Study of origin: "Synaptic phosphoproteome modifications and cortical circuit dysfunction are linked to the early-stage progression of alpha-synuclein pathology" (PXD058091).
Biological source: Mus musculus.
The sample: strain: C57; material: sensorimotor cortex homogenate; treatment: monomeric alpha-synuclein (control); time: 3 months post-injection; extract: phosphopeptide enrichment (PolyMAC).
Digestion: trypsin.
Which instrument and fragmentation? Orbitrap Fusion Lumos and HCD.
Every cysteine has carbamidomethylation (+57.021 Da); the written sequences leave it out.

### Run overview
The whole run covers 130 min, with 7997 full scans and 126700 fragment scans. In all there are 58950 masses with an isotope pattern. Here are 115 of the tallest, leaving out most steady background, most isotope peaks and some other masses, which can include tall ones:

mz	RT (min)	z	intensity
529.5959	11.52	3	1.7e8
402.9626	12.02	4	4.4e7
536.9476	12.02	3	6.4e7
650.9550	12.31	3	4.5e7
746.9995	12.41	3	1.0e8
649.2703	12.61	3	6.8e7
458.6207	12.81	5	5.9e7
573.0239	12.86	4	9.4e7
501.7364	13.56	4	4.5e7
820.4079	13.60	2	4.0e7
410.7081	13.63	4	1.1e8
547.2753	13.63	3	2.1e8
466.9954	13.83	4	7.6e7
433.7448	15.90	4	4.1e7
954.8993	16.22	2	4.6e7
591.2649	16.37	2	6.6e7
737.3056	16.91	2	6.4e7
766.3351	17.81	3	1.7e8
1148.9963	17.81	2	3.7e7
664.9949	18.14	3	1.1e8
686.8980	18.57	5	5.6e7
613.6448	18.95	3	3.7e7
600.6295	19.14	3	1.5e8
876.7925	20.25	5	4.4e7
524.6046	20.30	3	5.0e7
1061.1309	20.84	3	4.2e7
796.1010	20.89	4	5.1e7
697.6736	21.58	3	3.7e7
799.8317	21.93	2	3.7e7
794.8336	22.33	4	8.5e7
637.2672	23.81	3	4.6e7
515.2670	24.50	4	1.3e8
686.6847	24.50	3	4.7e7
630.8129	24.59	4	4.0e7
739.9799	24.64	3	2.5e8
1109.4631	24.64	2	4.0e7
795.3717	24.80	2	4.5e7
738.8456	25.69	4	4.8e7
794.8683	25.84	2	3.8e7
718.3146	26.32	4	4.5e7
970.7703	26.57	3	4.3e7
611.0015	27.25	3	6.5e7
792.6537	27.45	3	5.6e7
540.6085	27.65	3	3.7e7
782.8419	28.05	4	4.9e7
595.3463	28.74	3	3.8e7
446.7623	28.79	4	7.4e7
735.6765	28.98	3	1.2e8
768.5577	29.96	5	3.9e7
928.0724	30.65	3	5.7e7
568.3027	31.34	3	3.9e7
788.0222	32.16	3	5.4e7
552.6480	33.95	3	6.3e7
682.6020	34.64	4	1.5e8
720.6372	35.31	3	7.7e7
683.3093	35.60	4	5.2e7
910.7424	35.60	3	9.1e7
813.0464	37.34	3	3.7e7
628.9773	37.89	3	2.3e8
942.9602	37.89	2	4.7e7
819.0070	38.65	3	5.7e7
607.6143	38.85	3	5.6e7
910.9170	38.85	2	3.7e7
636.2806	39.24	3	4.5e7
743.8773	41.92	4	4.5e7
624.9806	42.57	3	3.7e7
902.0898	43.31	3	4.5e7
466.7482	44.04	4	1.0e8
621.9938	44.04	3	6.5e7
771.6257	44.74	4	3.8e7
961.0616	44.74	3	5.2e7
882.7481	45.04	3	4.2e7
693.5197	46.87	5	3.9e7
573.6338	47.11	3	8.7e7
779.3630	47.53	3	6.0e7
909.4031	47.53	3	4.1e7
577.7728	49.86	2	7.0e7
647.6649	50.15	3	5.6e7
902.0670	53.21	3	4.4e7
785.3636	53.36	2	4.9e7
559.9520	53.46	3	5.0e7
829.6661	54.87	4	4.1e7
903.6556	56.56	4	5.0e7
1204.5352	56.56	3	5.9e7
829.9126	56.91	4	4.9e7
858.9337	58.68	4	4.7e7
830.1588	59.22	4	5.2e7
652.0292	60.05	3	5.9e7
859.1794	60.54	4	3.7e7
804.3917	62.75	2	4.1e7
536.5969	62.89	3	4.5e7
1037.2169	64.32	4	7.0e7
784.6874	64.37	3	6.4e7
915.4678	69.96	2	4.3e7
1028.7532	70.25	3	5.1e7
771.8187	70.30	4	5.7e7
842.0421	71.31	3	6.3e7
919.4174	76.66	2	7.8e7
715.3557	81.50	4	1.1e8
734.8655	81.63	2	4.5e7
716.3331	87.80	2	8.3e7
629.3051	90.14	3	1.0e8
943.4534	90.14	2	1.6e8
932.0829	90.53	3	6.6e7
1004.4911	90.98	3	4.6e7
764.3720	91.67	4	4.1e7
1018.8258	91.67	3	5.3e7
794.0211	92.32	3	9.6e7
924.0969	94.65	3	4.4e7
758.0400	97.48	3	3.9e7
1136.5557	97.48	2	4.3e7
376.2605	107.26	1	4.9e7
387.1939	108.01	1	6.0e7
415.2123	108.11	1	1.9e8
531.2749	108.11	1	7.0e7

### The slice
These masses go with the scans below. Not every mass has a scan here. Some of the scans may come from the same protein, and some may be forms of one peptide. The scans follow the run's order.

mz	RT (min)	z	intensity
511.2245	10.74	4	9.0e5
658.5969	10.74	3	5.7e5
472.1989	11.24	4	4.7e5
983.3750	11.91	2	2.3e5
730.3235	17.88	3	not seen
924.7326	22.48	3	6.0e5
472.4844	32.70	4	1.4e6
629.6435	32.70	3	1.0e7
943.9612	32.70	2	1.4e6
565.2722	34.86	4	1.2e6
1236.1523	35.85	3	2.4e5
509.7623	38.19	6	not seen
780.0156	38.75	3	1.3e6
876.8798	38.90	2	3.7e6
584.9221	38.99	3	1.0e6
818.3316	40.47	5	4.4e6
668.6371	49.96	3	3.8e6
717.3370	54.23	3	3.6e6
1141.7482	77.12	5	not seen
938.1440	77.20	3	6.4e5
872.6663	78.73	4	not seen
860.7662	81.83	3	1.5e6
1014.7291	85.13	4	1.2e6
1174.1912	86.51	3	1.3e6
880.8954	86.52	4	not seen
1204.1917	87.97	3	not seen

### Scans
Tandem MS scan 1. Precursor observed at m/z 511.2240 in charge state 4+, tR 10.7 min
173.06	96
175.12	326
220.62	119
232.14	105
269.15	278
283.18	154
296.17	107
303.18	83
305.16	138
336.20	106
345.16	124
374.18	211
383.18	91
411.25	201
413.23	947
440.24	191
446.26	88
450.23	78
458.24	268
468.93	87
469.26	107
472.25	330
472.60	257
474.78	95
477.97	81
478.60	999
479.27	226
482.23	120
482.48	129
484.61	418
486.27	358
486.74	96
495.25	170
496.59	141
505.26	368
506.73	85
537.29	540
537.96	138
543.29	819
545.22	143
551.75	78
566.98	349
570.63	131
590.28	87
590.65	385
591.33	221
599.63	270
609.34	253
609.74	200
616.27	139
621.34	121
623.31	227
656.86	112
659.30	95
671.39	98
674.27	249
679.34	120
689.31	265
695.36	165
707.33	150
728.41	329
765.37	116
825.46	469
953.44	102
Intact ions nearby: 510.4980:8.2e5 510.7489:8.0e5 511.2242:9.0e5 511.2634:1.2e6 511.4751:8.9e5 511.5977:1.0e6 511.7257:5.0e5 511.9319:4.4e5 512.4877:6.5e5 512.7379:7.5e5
Peak identities: y1 175.12 | y3(2+) 220.62 | y4(2+) 269.15 | y2 303.18 | b5(2+) 305.16 | b7-98(2+) 383.18 | y3 440.24 | b4 472.25 | p-98(4+) 486.74 | p-18(4+) 506.73 | y4 537.29 | b9(2+) 545.22 | y10(2+) 590.28 | b10(2+) 609.74 | b11(2+) 674.27 | y6 695.36 | b7-98 765.37 | y8 953.44
ID: RVSEHSS(ph)PEEEASPHQR
Reliability: 0.55
Alternatives: RVSEHS(ph)SPEEEASPHQR, 0.45
These differ only in where the modification sits.
Protein: Protein phosphatase 1 regulatory subunit 1B (Ppp1r1b, Q60829)

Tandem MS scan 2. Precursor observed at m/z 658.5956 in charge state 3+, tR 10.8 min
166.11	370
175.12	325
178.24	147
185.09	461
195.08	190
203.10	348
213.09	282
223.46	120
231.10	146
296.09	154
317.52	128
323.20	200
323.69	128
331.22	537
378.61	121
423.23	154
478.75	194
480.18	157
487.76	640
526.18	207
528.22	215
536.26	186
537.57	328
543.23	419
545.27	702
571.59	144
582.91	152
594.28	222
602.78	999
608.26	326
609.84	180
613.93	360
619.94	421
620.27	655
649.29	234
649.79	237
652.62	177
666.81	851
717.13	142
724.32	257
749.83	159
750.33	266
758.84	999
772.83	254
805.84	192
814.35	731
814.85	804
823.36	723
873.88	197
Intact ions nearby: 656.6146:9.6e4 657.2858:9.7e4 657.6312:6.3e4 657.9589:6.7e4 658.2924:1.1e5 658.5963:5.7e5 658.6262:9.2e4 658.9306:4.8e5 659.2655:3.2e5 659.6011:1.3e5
Peak identities: y2(2+) 166.11 | y1 175.12 | a2 203.10 | b2-18 213.09 | b2 231.10 | y5(2+) 323.20 | y2 331.22 | y7(2+) 423.23 | y8-18(2+) 478.75 | y8(2+) 487.76 | y9-18(2+) 536.26 | y9(2+) 545.27 | y10(2+) 602.78 | y11(2+) 666.81 | y12(2+) 724.32 | y13-98(2+) 758.84 | y14-98(2+) 823.36 | y15-98(2+) 873.88
ID: ETES(ph)DQDDEAEKADRR
Reliability: 0.99
Protein: Ankyrin 3, epithelial (Ank3, A0A087WNU5)

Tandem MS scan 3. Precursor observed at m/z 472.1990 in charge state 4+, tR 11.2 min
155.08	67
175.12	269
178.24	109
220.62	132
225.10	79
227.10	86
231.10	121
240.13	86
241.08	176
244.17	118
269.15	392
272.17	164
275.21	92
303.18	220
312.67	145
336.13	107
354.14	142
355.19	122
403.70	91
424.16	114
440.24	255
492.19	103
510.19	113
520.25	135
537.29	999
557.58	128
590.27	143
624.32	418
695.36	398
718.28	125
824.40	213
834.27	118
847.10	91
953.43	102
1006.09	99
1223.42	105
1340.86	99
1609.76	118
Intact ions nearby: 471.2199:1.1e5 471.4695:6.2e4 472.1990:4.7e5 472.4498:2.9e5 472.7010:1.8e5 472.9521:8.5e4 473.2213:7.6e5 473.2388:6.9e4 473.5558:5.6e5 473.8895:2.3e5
Peak identities: y1 175.12 | y3(2+) 220.62 | internal-HS 225.10 | internal-PE 227.10 | y4(2+) 269.15 | y2 303.18 | y5(2+) 312.67 | internal-SEH-18 336.13 | internal-SEH 354.14 | y7-18(2+) 403.70 | y3 440.24 | y4 537.29 | y10(2+) 590.27 | y5 624.32 | y6 695.36 | y7 824.40 | y8 953.43
ID: VSEHSS(ph)PEEEASPHQR
Reliability: 0.70
Alternatives: VS(ph)EHSSPEEEASPHQR, 0.15; VSEHS(ph)SPEEEASPHQR, 0.15
These differ only in where the modification sits.
Protein: Protein phosphatase 1 regulatory subunit 1B (Ppp1r1b, Q60829)

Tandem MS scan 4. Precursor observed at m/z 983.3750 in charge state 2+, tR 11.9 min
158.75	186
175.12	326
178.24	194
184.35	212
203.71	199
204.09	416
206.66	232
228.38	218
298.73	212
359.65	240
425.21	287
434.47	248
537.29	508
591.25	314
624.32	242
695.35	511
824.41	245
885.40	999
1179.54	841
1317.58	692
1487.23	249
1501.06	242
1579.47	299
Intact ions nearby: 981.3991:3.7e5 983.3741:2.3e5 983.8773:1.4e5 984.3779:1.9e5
Peak identities: y1 175.12 | y4 537.29 | y5 624.32 | y6 695.35 | y7 824.41 | y10 1179.54
ID: VSEHS(ph)S(ph)PEEEASPHQR
Reliability: 0.55
Alternatives: VS(ph)EHSS(ph)PEEEASPHQR, 0.25; VS(ph)EHS(ph)SPEEEASPHQR, 0.10
These differ only in where the modification sits.
Protein: Protein phosphatase 1 regulatory subunit 1B (Ppp1r1b, Q60829)

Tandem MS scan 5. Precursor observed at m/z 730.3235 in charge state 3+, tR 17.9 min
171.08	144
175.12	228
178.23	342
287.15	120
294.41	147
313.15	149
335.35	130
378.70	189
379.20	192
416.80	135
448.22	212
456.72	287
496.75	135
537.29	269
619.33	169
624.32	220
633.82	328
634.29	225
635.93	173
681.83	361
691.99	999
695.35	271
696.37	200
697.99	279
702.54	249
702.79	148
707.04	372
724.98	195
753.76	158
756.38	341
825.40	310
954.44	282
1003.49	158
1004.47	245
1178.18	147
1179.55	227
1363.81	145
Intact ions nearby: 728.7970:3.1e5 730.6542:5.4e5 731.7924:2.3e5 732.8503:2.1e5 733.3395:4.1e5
Peak identities: y1 175.12 | b2-17 287.15 | b6(2+) 378.70 | b8-98(2+) 456.72 | y4 537.29 | b5 619.33 | y5 624.32 | b11-98(2+) 634.29 | y6 695.35 | b6 756.38 | b7-18 825.40 | y10 1179.55
ID: FRVSEHSS(ph)PEEEASPHQR
Reliability: 0.80
Alternatives: FRVSEHS(ph)SPEEEASPHQR, 0.10
These differ only in where the modification sits.
Protein: Protein phosphatase 1 regulatory subunit 1B (Ppp1r1b, Q60829)

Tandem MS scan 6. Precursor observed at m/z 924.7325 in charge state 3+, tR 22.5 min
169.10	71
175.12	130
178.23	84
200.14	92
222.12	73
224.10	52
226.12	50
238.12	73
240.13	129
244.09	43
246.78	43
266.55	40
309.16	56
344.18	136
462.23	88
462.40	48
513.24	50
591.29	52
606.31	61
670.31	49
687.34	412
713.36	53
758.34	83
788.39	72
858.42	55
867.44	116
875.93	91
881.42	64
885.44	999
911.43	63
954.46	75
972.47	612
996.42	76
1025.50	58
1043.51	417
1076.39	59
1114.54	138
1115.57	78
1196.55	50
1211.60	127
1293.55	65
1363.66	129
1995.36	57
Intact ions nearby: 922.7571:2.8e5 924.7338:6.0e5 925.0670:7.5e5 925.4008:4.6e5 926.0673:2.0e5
Peak identities: internal-PA 169.10 | y1 175.12 | b2 200.14 | internal-PQ 226.12 | internal-PAA 240.13 | y6(2+) 344.18 | y4 462.23 | y12(2+) 606.31 | y6-17 670.31 | y6 687.34 | y7 788.39 | y8-18 867.44 | y8 885.44 | y9-18 954.46 | y9 972.47 | y10-18 1025.50 | y10 1043.51 | y11 1114.54 | y12 1211.60 | b12 1293.55
ID: AKPAAQS(ph)EEETATS(ph)PAASPTPQSAER
Reliability: 0.50
Alternatives: AKPAAQSEEET(ph)ATS(ph)PAASPTPQSAER, 0.15; AKPAAQSEEETAT(ph)S(ph)PAASPTPQSAER, 0.10; AKPAAQS(ph)EEETAT(ph)SPAASPTPQSAER, 0.05; something unlisted, 0.20
These differ only in where the modification sits.
Protein: Eukaryotic translation initiation factor 3 subunit B (Eif3b, Q8JZQ9)

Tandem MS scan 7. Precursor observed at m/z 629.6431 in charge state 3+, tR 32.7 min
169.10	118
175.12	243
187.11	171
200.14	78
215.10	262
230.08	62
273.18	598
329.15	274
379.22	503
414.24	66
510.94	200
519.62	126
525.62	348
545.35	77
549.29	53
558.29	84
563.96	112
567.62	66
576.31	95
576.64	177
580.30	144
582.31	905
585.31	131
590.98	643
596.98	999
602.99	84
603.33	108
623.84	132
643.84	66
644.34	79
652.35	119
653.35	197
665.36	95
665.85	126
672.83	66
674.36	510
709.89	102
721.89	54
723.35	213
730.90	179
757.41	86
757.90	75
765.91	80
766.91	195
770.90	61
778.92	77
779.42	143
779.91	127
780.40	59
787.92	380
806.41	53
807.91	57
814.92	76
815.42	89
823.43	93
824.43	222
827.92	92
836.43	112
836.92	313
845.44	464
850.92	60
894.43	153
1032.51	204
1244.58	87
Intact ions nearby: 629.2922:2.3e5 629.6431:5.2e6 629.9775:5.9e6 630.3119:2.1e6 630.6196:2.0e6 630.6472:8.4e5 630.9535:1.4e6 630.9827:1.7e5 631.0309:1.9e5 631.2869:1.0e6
Peak identities: y1 175.12 | a2 187.11 | b2 215.10 | internal-DN 230.08 | y4(2+) 273.18 | b3 329.15 | y6(2+) 379.22 | y4 545.35 | p-98(3+) 596.98 | y10-98(2+) 623.84 | y10(2+) 672.83 | y11-98(2+) 674.36 | y11(2+) 723.35 | y12-98(2+) 730.90 | y13-98(2+) 787.92 | b14-98(2+) 807.91 | y14-98(2+) 845.44 | y14(2+) 894.43 | b9-98 1032.51 | b11-98 1244.58
ID: VDNLTYRTS(ph)PDTLRR
Reliability: 0.90
Alternatives: VDNLTYRT(ph)SPDTLRR, 0.05
These differ only in where the modification sits.
Protein: Serine/arginine-rich splicing factor 2 (Srsf2, Q62093)

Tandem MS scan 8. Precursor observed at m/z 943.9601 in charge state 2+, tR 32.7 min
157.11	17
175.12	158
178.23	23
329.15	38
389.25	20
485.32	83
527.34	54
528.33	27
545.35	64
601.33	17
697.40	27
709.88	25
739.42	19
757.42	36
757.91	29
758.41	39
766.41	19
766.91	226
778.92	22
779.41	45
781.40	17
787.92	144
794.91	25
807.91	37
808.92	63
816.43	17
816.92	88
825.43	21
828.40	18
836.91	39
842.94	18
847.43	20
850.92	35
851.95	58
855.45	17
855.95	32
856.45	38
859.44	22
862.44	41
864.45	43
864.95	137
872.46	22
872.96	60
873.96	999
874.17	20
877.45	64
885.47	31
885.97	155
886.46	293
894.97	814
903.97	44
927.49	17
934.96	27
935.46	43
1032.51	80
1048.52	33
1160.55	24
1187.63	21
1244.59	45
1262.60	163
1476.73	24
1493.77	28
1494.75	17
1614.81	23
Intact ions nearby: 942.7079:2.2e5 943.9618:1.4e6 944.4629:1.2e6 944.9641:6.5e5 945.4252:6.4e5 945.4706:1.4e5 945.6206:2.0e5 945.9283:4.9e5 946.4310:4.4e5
Same neutral mass as scan 7, in a different charge state and at about the same time. Shared peaks include scan 7's b3, y1 and y4.
Peak identities: y1-18 157.11 | y1 175.12 | b3 329.15 | y4-18 527.34 | y4-17 528.33 | y4 545.35 | y6-18 739.42 | y6 757.42 | y13-98(2+) 787.92 | b14-98(2+) 807.91 | y13-17(2+) 828.40 | y13(2+) 836.91 | b7 862.44 | p-98(2+) 894.97 | p-18(2+) 934.96 | p-18(2+) 13C 935.46 | b9-98 1032.51 | b11-98 1244.59 | b14-98 1614.81
ID: VDNLTYRTS(ph)PDTLRR
Reliability: 0.80
Alternatives: VDNLTYRT(ph)SPDTLRR, 0.05
These differ only in where the modification sits.
Protein: Serine/arginine-rich splicing factor 2 (Srsf2, Q62093)

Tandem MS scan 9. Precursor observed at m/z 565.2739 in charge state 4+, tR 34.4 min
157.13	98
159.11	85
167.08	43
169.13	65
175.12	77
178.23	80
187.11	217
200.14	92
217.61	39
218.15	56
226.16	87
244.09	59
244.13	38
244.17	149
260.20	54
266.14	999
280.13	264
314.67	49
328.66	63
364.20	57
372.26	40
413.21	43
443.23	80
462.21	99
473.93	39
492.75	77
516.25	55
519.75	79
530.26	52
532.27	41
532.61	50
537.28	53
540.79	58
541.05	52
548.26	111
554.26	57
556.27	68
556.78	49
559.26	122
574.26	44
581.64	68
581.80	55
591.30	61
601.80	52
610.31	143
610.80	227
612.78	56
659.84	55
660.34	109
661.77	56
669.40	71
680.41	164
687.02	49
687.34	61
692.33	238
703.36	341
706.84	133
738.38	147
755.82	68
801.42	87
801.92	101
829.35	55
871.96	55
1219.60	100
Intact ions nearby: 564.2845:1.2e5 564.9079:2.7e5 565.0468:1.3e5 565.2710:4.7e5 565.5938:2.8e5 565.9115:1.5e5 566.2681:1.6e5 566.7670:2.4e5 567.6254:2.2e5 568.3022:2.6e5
Peak identities: internal-SVG 244.13 | y2 260.20 | b6-98(2+) 280.13 | b7-98(2+) 328.66 | b5-98 462.21 | b6-98 559.26 | y10(2+) 581.80 | y11(2+) 610.31 | y12(2+) 659.84 | y6 680.41 | y13(2+) 703.36 | y15(2+) 801.42 | y15(2+) 13C 801.92 | b16-18(2+) 829.35 | y11 1219.60
ID: HSAPS(ph)PPVSVGSEEHPHSVLK
Reliability: 0.70
Alternatives: HS(ph)APSPPVSVGSEEHPHSVLK, 0.20
These differ only in where the modification sits.
Protein: Purine-rich element-binding protein gamma (Purg, Q8R4E6)

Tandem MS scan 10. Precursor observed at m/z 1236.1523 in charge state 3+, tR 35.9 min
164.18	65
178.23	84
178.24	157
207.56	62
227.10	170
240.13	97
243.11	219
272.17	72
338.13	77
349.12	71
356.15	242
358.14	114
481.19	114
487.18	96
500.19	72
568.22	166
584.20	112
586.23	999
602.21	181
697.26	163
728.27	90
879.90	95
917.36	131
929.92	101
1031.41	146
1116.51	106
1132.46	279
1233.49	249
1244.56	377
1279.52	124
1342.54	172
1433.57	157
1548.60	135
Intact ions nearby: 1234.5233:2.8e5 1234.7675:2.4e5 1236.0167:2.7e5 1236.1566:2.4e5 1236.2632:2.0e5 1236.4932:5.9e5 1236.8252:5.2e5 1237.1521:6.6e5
Peak identities: internal-EP 227.10 | y2 243.11 | internal-EEP-18 338.13 | internal-EEP 356.15 | y3 358.14 | internal-PMDH 481.19 | internal-MEEP 487.18 | y5-18 568.22 | y5 586.23 | internal-PEEMD 602.21 | y6-18 697.26 | y8 917.36 | y9 1031.41 | y10 1132.46 | y11 1233.49 | b11-98 1244.56 | b11 1342.54 | y13 1433.57 | y14 1548.60
ID: SKAQKENS(ph)MEEPEEMDSQDAETTNTTEPMDHS
Reliability: 0.45
Alternatives: S(ph)KAQKENSMEEPEEMDSQDAETTNTTEPMDHS, 0.45
These differ only in where the modification sits.
Protein: Deubiquitinating protein VCPIP1 (Vcpip1, Q8CDG3)

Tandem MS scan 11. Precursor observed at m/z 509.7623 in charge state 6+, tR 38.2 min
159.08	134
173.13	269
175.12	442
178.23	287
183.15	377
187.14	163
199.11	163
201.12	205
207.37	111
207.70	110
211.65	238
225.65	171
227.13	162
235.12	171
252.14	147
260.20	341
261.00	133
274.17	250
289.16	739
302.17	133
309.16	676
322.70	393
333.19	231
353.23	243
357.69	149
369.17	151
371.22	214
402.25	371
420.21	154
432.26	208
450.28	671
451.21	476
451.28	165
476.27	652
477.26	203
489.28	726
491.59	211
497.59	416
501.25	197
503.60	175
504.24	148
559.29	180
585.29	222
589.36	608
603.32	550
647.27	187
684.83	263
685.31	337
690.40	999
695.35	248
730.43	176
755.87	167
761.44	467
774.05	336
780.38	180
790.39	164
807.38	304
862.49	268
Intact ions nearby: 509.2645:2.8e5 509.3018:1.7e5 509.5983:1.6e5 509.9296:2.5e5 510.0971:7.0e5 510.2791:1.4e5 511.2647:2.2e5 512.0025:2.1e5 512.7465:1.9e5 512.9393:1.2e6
Peak identities: y1 175.12 | b4-98(2+) 225.65 | b5-98(2+) 274.17 | y2 289.16 | y5(2+) 302.17 | b6-98(2+) 322.70 | b3-98 353.23 | b7-98(2+) 371.22 | y3 402.25 | b7(2+) 420.21 | b4-98 450.28 | b3 451.21 | y4 489.28 | b10-17(2+) 585.29 | y5 603.32
ID: LRT(ph)PPPPLPHAHTPNQHHAASINSLNR
Reliability: 0.90
Protein: Teneurin-4 (Tenm4, Q3UHK6)

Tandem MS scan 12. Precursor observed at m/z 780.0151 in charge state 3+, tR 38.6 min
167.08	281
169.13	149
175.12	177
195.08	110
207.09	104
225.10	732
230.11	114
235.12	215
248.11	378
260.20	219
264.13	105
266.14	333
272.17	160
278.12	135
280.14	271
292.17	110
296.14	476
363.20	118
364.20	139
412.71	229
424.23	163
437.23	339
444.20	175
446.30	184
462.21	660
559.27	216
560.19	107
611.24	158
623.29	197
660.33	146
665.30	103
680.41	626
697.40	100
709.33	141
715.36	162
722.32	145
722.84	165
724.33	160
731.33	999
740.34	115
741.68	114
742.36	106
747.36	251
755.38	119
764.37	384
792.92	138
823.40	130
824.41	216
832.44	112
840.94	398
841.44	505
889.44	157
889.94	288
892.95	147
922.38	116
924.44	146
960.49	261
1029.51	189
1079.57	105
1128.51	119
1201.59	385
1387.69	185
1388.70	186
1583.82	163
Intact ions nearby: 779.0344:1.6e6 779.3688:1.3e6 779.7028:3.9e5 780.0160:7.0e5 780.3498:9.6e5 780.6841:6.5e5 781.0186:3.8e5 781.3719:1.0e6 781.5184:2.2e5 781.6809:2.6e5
Peak identities: b2-18 207.09 | b2 225.10 | y2 260.20 | b3-18 278.12 | b6-98(2+) 280.14 | b3 296.14 | y4 446.30 | b5-98 462.21 | b6-98 559.27 | b5 560.19 | y6 680.41 | p-98(3+) 747.36 | b8-98 755.38 | y16-98(2+) 840.94 | y16-98(2+) 13C 841.44 | b9-18 922.38 | y17-98(2+) 924.44 | y11-98 1201.59 | y13-98 1387.69 | y13-98 13C 1388.70 | y15-98 1583.82
ID: HSAPS(ph)PPVSVGS(ph)EEHPHSVLK
Reliability: 0.85
Alternatives: HSAPS(ph)PPVS(ph)VGSEEHPHSVLK, 0.10
These differ only in where the modification sits.
Protein: Purine-rich element-binding protein gamma (Purg, Q8R4E6)

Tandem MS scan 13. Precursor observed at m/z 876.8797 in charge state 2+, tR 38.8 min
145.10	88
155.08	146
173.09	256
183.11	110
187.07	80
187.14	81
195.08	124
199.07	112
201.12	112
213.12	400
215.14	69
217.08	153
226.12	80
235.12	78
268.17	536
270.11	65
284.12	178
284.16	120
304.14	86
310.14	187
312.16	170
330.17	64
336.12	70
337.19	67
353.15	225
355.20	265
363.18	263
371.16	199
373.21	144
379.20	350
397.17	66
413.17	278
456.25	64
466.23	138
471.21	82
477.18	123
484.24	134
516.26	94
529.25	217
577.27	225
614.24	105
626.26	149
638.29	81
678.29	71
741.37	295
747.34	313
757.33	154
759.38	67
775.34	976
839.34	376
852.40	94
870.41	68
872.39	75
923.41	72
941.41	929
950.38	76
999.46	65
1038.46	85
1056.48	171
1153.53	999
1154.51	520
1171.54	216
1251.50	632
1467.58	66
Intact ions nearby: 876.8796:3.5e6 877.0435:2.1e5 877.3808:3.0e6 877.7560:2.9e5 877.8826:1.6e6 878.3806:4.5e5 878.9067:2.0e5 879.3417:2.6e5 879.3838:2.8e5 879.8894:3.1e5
Peak identities: a2 145.10 | b2-18 155.08 | b2 173.09 | internal-LS-18 183.11 | internal-GE 187.07 | internal-TL-28 187.14 | internal-SE-18 199.07 | internal-LS 201.12 | y2 213.12 | internal-TL 215.14 | internal-SE 217.08 | internal-PQ 226.12 | internal-HP 235.12 | b3-18 268.17 | internal-EPG 284.12 | internal-LSE-18 312.16 | internal-LSE 330.17 | b4-18 355.20 | internal-PQH 363.18 | internal-SEPG 371.16 | b4 373.21 | y4-98 379.20 | internal-EPGE 413.17 | y4 477.18 | b5-18 484.24 | y5-98 516.26 | y11-98(2+) 577.27 | y5 614.24 | y11(2+) 626.26 | y7-98 741.37 | y7 839.34 | y8-98 870.41 | y8-18 950.38 | y10-98 1056.48 | y11-98 1153.53 | y11 1251.50 | y13 1467.58
ID: ATLSEPGEEPQHPS(ph)PP
Reliability: 0.99
Protein: Protein phosphatase 1 regulatory subunit 1B (Ppp1r1b, Q60829)

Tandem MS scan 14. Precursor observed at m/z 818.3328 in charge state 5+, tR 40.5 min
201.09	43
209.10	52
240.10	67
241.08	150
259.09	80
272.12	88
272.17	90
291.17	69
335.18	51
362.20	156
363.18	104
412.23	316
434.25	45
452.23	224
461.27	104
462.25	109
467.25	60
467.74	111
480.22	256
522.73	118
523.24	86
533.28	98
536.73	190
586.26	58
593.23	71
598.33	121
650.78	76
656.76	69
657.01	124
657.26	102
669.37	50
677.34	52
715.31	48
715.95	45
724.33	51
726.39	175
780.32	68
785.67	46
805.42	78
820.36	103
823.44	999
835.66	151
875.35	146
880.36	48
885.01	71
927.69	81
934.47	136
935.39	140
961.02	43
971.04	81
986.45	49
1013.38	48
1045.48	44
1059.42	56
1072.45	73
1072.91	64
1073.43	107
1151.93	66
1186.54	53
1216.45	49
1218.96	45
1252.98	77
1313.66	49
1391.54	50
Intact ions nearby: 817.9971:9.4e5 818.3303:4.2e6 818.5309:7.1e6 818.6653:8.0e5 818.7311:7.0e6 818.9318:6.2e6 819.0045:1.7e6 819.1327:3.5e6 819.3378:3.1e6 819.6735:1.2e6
Peak identities: internal-AE 201.09 | internal-AH 209.10 | internal-EE-18 241.08 | internal-EE 259.09 | b3 272.12 | y3 291.17 | y7(2+) 335.18 | y4 362.20 | internal-HPQ 363.18 | y9(2+) 412.23 | a5 452.23 | y5 461.27 | internal-PGAHV 462.25 | y10-18(2+) 467.25 | y10-17(2+) 467.74 | b5 480.22 | internal-PGAHVA 533.28 | b10(2+) 536.73 | b11(2+) 586.26 | internal-PQDDH 593.23 | y6 598.33 | b12(2+) 650.78 | y7 669.37 | b13(2+) 715.31 | y8 726.39 | y9-18 805.42 | b8 820.36 | y9 823.44 | y10-17 934.47 | b9 935.39 | b18(2+) 1059.42 | b10 1072.45 | b22-98(2+) 1252.98
ID: AAEAHPQDDHVEEECFHDCSAS(ph)FEEEQPGAHVAGSK
Reliability: 0.50
Alternatives: AAEAHPQDDHVEEECFHDCS(ph)ASFEEEQPGAHVAGSK, 0.40
These differ only in where the modification sits.
Protein: Tetratricopeptide repeat protein 1 (Ttc1, Q91Z38)

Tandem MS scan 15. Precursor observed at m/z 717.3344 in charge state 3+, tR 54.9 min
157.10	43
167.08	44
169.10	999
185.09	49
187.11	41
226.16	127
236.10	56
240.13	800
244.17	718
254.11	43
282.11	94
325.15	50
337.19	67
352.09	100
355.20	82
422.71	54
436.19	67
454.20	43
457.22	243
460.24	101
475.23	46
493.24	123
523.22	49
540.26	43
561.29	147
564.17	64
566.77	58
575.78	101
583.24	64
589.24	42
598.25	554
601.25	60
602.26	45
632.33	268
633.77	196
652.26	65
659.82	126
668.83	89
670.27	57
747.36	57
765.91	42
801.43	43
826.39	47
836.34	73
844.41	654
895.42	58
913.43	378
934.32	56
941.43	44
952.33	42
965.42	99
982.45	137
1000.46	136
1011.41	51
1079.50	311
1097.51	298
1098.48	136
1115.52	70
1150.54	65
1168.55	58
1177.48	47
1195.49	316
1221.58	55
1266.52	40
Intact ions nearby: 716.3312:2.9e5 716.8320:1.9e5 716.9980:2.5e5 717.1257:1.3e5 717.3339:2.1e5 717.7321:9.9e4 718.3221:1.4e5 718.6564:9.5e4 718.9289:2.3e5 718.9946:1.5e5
Peak identities: b7(2+) 457.22 | b9-18(2+) 540.26 | b10-18(2+) 575.78 | b7-18 895.42 | b7 913.43 | b8-18 982.45 | b8 1000.46 | b9-18 1079.50 | b9 1097.51 | y10 1150.54 | b10 1168.55
ID: RMYIHPDSPATGEQWM(ox)SK
Reliability: 0.60
Alternatives: something unlisted, 0.40
Protein: T-box transcription factor TBX3 (Tbx3, P70324), if the peptide is right

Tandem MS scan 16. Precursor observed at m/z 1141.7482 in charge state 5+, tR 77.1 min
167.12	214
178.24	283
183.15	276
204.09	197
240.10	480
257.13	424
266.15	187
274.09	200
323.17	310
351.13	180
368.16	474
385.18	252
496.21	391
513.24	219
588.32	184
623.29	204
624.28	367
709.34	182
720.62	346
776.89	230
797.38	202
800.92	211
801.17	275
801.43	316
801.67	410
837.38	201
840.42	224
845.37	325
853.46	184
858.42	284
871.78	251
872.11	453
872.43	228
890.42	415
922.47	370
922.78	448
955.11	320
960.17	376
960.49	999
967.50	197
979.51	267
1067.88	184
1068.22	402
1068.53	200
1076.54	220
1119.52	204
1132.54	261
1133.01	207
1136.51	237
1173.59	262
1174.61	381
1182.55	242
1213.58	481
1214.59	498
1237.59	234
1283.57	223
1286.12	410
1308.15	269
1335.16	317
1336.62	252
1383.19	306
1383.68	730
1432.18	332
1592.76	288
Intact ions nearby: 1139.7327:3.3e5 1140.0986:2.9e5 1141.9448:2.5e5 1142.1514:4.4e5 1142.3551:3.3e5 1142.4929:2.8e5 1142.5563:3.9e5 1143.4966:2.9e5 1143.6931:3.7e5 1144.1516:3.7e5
Peak identities: none
ID: unidentified

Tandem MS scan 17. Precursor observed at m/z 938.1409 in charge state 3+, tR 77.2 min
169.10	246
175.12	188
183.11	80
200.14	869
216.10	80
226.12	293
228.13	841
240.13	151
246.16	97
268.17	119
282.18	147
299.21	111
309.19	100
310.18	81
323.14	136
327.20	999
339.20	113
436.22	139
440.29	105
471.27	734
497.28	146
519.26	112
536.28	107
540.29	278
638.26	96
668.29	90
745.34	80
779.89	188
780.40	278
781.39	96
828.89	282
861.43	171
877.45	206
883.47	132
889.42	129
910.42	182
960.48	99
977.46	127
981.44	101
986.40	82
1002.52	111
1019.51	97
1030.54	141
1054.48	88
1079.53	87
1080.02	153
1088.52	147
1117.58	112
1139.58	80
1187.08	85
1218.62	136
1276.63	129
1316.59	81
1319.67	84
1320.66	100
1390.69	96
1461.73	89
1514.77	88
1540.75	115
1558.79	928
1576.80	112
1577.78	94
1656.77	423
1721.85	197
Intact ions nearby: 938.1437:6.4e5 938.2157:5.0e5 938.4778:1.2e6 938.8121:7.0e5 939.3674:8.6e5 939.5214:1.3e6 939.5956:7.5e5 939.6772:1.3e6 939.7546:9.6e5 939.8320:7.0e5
Peak identities: internal-PA 169.10 | y1 175.12 | a2 200.14 | internal-TN 216.10 | internal-PQ 226.12 | b2 228.13 | internal-PAA 240.13 | y2 246.16 | internal-PAL 282.18 | a3 299.21 | b3-18 309.19 | b3-17 310.18 | b3 327.20 | internal-GPAL 339.20 | b4 440.29 | y4 471.27 | y5-98 540.29 | y5 638.26 | y15-98(2+) 779.89 | y15(2+) 828.89 | y16-98(2+) 861.43 | y8-98 883.47 | y16(2+) 910.42 | y8 981.44 | y9-98 1030.54 | y20(2+) 1079.53 | y10-98 1117.58 | y22(2+) 1187.08 | y11-98 1218.62 | y11 1316.59 | b25(2+) 1319.67 | y13-98 1390.69 | y14-98 1461.73 | y15-98 1558.79 | y15 1656.77 | y16-98 1721.85
ID: NLVLTNGPALYPAATTSFSQKS(ph)PQAR
Reliability: 0.99
Protein: Protein FAM163B (Fam163b, Q8BUM6)

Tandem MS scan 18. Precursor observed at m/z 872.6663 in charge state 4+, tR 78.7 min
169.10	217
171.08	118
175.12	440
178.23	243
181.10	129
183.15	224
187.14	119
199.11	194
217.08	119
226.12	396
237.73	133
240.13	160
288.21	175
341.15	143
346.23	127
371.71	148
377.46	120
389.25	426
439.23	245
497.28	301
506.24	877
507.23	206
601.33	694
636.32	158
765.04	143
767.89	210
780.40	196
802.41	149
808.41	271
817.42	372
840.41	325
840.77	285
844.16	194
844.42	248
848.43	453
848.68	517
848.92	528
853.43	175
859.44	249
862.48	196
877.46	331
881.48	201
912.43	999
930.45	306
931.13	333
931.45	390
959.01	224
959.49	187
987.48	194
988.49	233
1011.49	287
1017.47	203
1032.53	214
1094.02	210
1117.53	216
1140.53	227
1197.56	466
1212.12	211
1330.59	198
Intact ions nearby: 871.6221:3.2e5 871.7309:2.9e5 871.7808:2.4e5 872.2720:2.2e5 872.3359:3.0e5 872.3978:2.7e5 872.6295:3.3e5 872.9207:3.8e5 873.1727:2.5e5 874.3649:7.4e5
Peak identities: y1 175.12 | y2 288.21 | y3 389.25 | b4 506.24 | y5 601.33 | y29(4+) 840.41 | b8 912.43 | b9 1011.49 | b10 1140.53 | b11 1197.56
ID: (ac)-SYGRPPPDVEGMTSLKVDNLTYRTS(ph)PDTLR
Reliability: 0.40
Alternatives: (ac)-SYGRPPPDVEGMTS(ph)LKVDNLTYRTSPDTLR, 0.20; (ac)-SYGRPPPDVEGMT(ph)SLKVDNLTYRTSPDTLR, 0.15; something unlisted, 0.25
These differ only in where the modification sits.
Protein: Serine/arginine-rich splicing factor 2 (Srsf2, Q62093), if the peptide is right

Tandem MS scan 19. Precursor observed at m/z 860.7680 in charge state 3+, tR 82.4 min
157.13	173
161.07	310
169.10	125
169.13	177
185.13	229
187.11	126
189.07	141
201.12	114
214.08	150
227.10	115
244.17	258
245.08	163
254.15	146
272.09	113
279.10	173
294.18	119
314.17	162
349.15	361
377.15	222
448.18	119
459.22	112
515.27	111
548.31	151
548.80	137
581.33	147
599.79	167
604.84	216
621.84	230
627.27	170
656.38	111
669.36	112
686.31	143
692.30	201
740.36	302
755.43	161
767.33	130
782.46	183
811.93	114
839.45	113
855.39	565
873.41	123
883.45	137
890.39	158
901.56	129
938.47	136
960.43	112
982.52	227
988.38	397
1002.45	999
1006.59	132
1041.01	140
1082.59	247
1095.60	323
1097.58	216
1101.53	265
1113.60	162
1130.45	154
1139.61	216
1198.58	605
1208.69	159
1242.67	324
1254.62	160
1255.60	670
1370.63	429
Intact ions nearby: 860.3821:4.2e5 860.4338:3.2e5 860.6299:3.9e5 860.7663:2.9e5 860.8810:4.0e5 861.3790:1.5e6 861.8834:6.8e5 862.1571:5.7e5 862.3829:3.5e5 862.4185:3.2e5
Peak identities: a2 157.13 | y2-18 169.10 | b2 185.13 | y2 187.11 | b3 314.17 | b6 581.33 | y14(2+) 686.31 | y7-98 692.30 | b9 883.45 | y9-98 890.39 | b10 982.52 | y9 988.38 | b11 1095.60 | b23(2+) 1113.60 | y11 1130.45 | b12 1208.69
ID: LAEPVASSQVLIVAAAAPTSPDHS(ph)PA isolated at M+1
Reliability: 0.50
Alternatives: LAEPVASSQVLIVAAAAPTS(ph)PDHSPA isolated at M+1, 0.40
These differ only in where the modification sits.
Protein: Voltage-dependent calcium channel beta subunit-associated regulatory protein (Cbarp, Q66L44)

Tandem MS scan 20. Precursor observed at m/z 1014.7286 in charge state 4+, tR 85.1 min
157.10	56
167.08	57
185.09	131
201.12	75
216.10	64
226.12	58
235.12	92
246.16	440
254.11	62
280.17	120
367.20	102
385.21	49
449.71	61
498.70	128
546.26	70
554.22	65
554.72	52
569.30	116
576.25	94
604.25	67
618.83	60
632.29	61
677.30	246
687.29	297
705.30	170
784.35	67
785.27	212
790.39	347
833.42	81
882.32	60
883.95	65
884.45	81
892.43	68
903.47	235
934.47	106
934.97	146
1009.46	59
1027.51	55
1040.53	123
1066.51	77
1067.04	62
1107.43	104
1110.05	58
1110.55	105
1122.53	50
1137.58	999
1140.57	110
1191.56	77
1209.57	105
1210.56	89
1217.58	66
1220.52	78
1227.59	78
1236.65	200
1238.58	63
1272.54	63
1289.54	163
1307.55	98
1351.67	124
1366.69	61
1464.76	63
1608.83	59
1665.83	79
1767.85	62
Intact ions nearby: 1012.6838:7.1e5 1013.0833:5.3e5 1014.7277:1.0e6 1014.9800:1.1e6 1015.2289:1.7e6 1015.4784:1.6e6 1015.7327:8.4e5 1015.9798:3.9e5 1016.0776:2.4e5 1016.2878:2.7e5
Peak identities: internal-SP-28 157.10 | internal-SP-18 167.08 | internal-SP 185.09 | internal-LS 201.12 | internal-SQ 216.10 | internal-PQ 226.12 | internal-PH 235.12 | y2 246.16 | internal-LSPS 385.21 | y5 546.26 | b10-18(2+) 554.22 | b10-17(2+) 554.72 | y10(2+) 569.30 | b6-98 604.25 | y11(2+) 618.83 | y6 677.30 | b7-98 705.30 | b7-18 785.27 | y7 790.39 | y16(2+) 833.42 | b8-18 882.32 | y17(2+) 883.95 | y17(2+) 13C 884.45 | y8 903.47 | y18(2+) 934.47 | y18(2+) 13C 934.97 | y9 1040.53 | y20(2+) 1066.51 | b10-18 1107.43 | y21(2+) 1110.05 | y21(2+) 13C 1110.55 | y10 1137.58 | y23(2+) 1217.58 | b11-18 1220.52 | b12-98 1227.59 | y11 1236.65 | b12-18 1307.55 | y12 1351.67 | y13 1464.76 | y15 1608.83 | y16 1665.83
ID: EPS(ph)GNHTPPQLSPSLSQSTYTTGGSLDVPHIIMQGDAR
Reliability: 0.75
Alternatives: EPSGNHT(ph)PPQLSPSLSQSTYTTGGSLDVPHIIMQGDAR, 0.25
These differ only in where the modification sits.
Protein: Ankyrin repeat and sterile alpha motif domain-containing protein 1B (Anks1b, Q8BIZ1)

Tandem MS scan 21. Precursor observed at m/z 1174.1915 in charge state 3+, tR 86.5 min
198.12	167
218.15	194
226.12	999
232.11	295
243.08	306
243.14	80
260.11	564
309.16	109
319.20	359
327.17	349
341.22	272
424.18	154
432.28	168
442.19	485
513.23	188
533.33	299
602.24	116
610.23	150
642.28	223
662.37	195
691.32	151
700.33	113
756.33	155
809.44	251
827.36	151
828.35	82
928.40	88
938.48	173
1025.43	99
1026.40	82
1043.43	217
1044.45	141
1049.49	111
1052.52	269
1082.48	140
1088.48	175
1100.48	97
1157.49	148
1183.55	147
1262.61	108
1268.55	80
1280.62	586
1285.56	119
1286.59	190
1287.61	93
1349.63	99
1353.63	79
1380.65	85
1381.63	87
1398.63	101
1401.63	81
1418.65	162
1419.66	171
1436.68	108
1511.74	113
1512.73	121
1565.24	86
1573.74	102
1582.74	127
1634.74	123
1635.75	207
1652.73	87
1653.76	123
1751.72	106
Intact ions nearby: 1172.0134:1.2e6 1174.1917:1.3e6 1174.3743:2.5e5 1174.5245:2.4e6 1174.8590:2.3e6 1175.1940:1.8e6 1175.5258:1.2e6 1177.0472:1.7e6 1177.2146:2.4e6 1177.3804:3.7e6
Peak identities: y2 218.15 | a2 232.11 | b2 260.11 | internal-PQT-18 309.16 | y3 319.20 | internal-PQT 327.17 | y4 432.28 | internal-PQTD 442.19 | internal-PQTDA 513.23 | y5 533.33 | internal-PQTDAE 642.28 | y6 662.37 | y7 809.44 | y8 938.48 | y9 1052.52 | y10 1183.55 | y11-18 1262.61 | y11 1280.62 | y12-98 1349.63 | y25-18(2+) 1401.63 | y13-98 1436.68 | y15-98 1652.73
ID: VCPQTDAENATDNKLISESS(ph)PMNEFETLTAK
Reliability: 0.80
Alternatives: VCPQTDAENATDNKLISES(ph)SPMNEFETLTAK, 0.05; something unlisted, 0.15
These differ only in where the modification sits.
Protein: Kinesin-like protein KIF21A (Kif21a, Q9QXL2)

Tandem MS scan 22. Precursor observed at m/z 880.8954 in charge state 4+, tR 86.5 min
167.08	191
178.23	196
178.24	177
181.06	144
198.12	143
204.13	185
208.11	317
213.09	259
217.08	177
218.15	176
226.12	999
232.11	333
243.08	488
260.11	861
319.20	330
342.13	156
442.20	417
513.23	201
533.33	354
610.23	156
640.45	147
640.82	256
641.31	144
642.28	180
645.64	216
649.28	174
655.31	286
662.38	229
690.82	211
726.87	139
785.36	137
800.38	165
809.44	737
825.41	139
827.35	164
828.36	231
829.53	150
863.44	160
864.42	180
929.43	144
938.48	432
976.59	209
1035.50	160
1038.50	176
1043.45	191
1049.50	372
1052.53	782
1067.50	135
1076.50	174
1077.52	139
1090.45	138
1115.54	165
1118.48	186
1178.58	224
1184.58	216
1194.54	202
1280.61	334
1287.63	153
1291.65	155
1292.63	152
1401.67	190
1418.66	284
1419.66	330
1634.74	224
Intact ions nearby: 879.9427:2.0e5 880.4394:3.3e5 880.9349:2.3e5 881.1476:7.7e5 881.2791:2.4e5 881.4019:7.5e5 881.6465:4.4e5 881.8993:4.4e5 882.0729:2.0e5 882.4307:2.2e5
Peak identities: y2 218.15 | a2 232.11 | b2 260.11 | y3 319.20 | internal-PQTD 442.20 | internal-PQTDA 513.23 | y5 533.33 | y11(2+) 640.82 | y6 662.38 | y7 809.44 | b17(2+) 929.43 | y8 938.48 | y9-17 1035.50 | y9 1052.53 | y11 1280.61
ID: VCPQTDAENATDNKLISESS(ph)PMNEFETLTAK
Reliability: 0.40
Alternatives: VCPQTDAENATDNKLISES(ph)SPMNEFETLTAK, 0.15; VCPQTDAENATDNKLIS(ph)ESSPMNEFETLTAK, 0.15; VCPQT(ph)DAENATDNKLISESSPMNEFETLTAK, 0.10; something unlisted, 0.20
These differ only in where the modification sits.
Protein: Kinesin-like protein KIF21A (Kif21a, Q9QXL2), if the peptide is right

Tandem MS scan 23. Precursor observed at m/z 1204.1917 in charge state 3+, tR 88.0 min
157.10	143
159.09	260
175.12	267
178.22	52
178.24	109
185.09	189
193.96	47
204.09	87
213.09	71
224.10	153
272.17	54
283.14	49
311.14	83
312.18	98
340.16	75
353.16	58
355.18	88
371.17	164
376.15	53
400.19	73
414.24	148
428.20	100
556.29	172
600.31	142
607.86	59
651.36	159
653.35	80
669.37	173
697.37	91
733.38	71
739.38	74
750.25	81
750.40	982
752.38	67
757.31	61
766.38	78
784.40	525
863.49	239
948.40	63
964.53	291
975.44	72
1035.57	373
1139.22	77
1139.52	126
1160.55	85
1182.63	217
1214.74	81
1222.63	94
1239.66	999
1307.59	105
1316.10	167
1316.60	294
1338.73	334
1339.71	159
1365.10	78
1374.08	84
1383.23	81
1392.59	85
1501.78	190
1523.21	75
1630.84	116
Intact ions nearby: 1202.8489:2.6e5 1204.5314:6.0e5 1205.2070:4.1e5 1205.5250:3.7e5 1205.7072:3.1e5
Peak identities: a2 157.10 | imm(W) 159.09 | y1 175.12 | b2 185.09 | internal-DP 213.09 | y2 312.18 | internal-PNQ 340.16 | b3-18 353.16 | b3 371.17 | internal-DPY 376.15 | a4 400.19 | internal-GKLD 414.24 | b4 428.20 | b5 556.29 | b6-18 651.36 | y5 653.35 | b6 669.37 | internal-PWGKLD 697.37 | y6-17 733.38 | y6 750.40 | b7-18 766.38 | b7 784.40 | y7 863.49 | y8 964.53 | y9 1035.57 | y10 1182.63 | y11-17 1222.63 | y11 1239.66 | y12 1338.73 | y23-98(2+) 1365.10 | y13 1501.78 | y14 1630.84
ID: SPWGKLDPYDS(ph)S(ph)EDDKEYVGFATLPNQVHR
Reliability: 0.40
Alternatives: SPWGKLDPY(ph)DS(ph)SEDDKEYVGFATLPNQVHR, 0.30; SPWGKLDPY(ph)DSS(ph)EDDKEYVGFATLPNQVHR, 0.25
These differ only in where the modification sits.
Protein: Septin-4 (Septin4, P28661)

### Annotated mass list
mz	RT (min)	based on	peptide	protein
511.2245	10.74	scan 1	RVSEHSS(ph)PEEEASPHQR (site uncertain)	Ppp1r1b
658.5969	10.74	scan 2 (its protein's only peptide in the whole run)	ETES(ph)DQDDEAEKADRR	Ank3 (rests on one peptide)
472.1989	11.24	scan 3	VSEHSS(ph)PEEEASPHQR (site uncertain)	Ppp1r1b
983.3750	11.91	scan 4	VSEHS(ph)S(ph)PEEEASPHQR (site uncertain)	Ppp1r1b
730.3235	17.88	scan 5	FRVSEHSS(ph)PEEEASPHQR (site uncertain)	Ppp1r1b
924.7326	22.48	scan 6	AKPAAQS(ph)EEETATS(ph)PAASPTPQSAER (site uncertain)	Eif3b
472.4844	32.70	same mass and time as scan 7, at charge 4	VDNLTYRTS(ph)PDTLRR (site uncertain)	Srsf2
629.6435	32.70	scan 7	VDNLTYRTS(ph)PDTLRR (site uncertain)	Srsf2
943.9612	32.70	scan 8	VDNLTYRTS(ph)PDTLRR (site uncertain)	Srsf2
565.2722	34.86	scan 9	HSAPS(ph)PPVSVGSEEHPHSVLK (site uncertain)	Purg
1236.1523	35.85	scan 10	SKAQKENS(ph)MEEPEEMDSQDAETTNTTEPMDHS (site uncertain)	Vcpip1
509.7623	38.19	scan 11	LRT(ph)PPPPLPHAHTPNQHHAASINSLNR	Tenm4
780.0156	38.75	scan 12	HSAPS(ph)PPVSVGS(ph)EEHPHSVLK (site uncertain)	Purg
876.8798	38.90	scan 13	ATLSEPGEEPQHPS(ph)PP	Ppp1r1b
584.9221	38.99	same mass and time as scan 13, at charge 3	ATLSEPGEEPQHPS(ph)PP	Ppp1r1b
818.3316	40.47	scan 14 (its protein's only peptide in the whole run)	AAEAHPQDDHVEEECFHDCSAS(ph)FEEEQPGAHVAGSK (site uncertain)	Ttc1 (rests on one peptide)
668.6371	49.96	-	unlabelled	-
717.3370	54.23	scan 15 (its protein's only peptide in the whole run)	RMYIHPDSPATGEQWM(ox)SK (uncertain)	Tbx3, if the peptide is right (rests on one peptide)
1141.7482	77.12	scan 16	unlabelled	-
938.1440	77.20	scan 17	NLVLTNGPALYPAATTSFSQKS(ph)PQAR	Fam163b
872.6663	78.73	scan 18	(ac)-SYGRPPPDVEGMTSLKVDNLTYRTS(ph)PDTLR (only a guess)	Srsf2, if the peptide is right
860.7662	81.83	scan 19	LAEPVASSQVLIVAAAAPTSPDHS(ph)PA isolated at M+1 (site uncertain)	Cbarp
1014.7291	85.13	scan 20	EPS(ph)GNHTPPQLSPSLSQSTYTTGGSLDVPHIIMQGDAR (site uncertain)	Anks1b
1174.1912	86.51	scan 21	VCPQTDAENATDNKLISESS(ph)PMNEFETLTAK (site uncertain)	Kif21a
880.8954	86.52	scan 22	VCPQTDAENATDNKLISESS(ph)PMNEFETLTAK (only a guess)	Kif21a, if the peptide is right
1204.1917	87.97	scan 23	SPWGKLDPYDS(ph)S(ph)EDDKEYVGFATLPNQVHR (site uncertain)	Septin4

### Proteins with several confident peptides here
- Scans 1, 3, 4, 5 and 13: 4 peptides of Protein phosphatase 1 regulatory subunit 1B (Ppp1r1b, Q60829). These scans cover residues 39-56 and 179-194 of its 194 residues.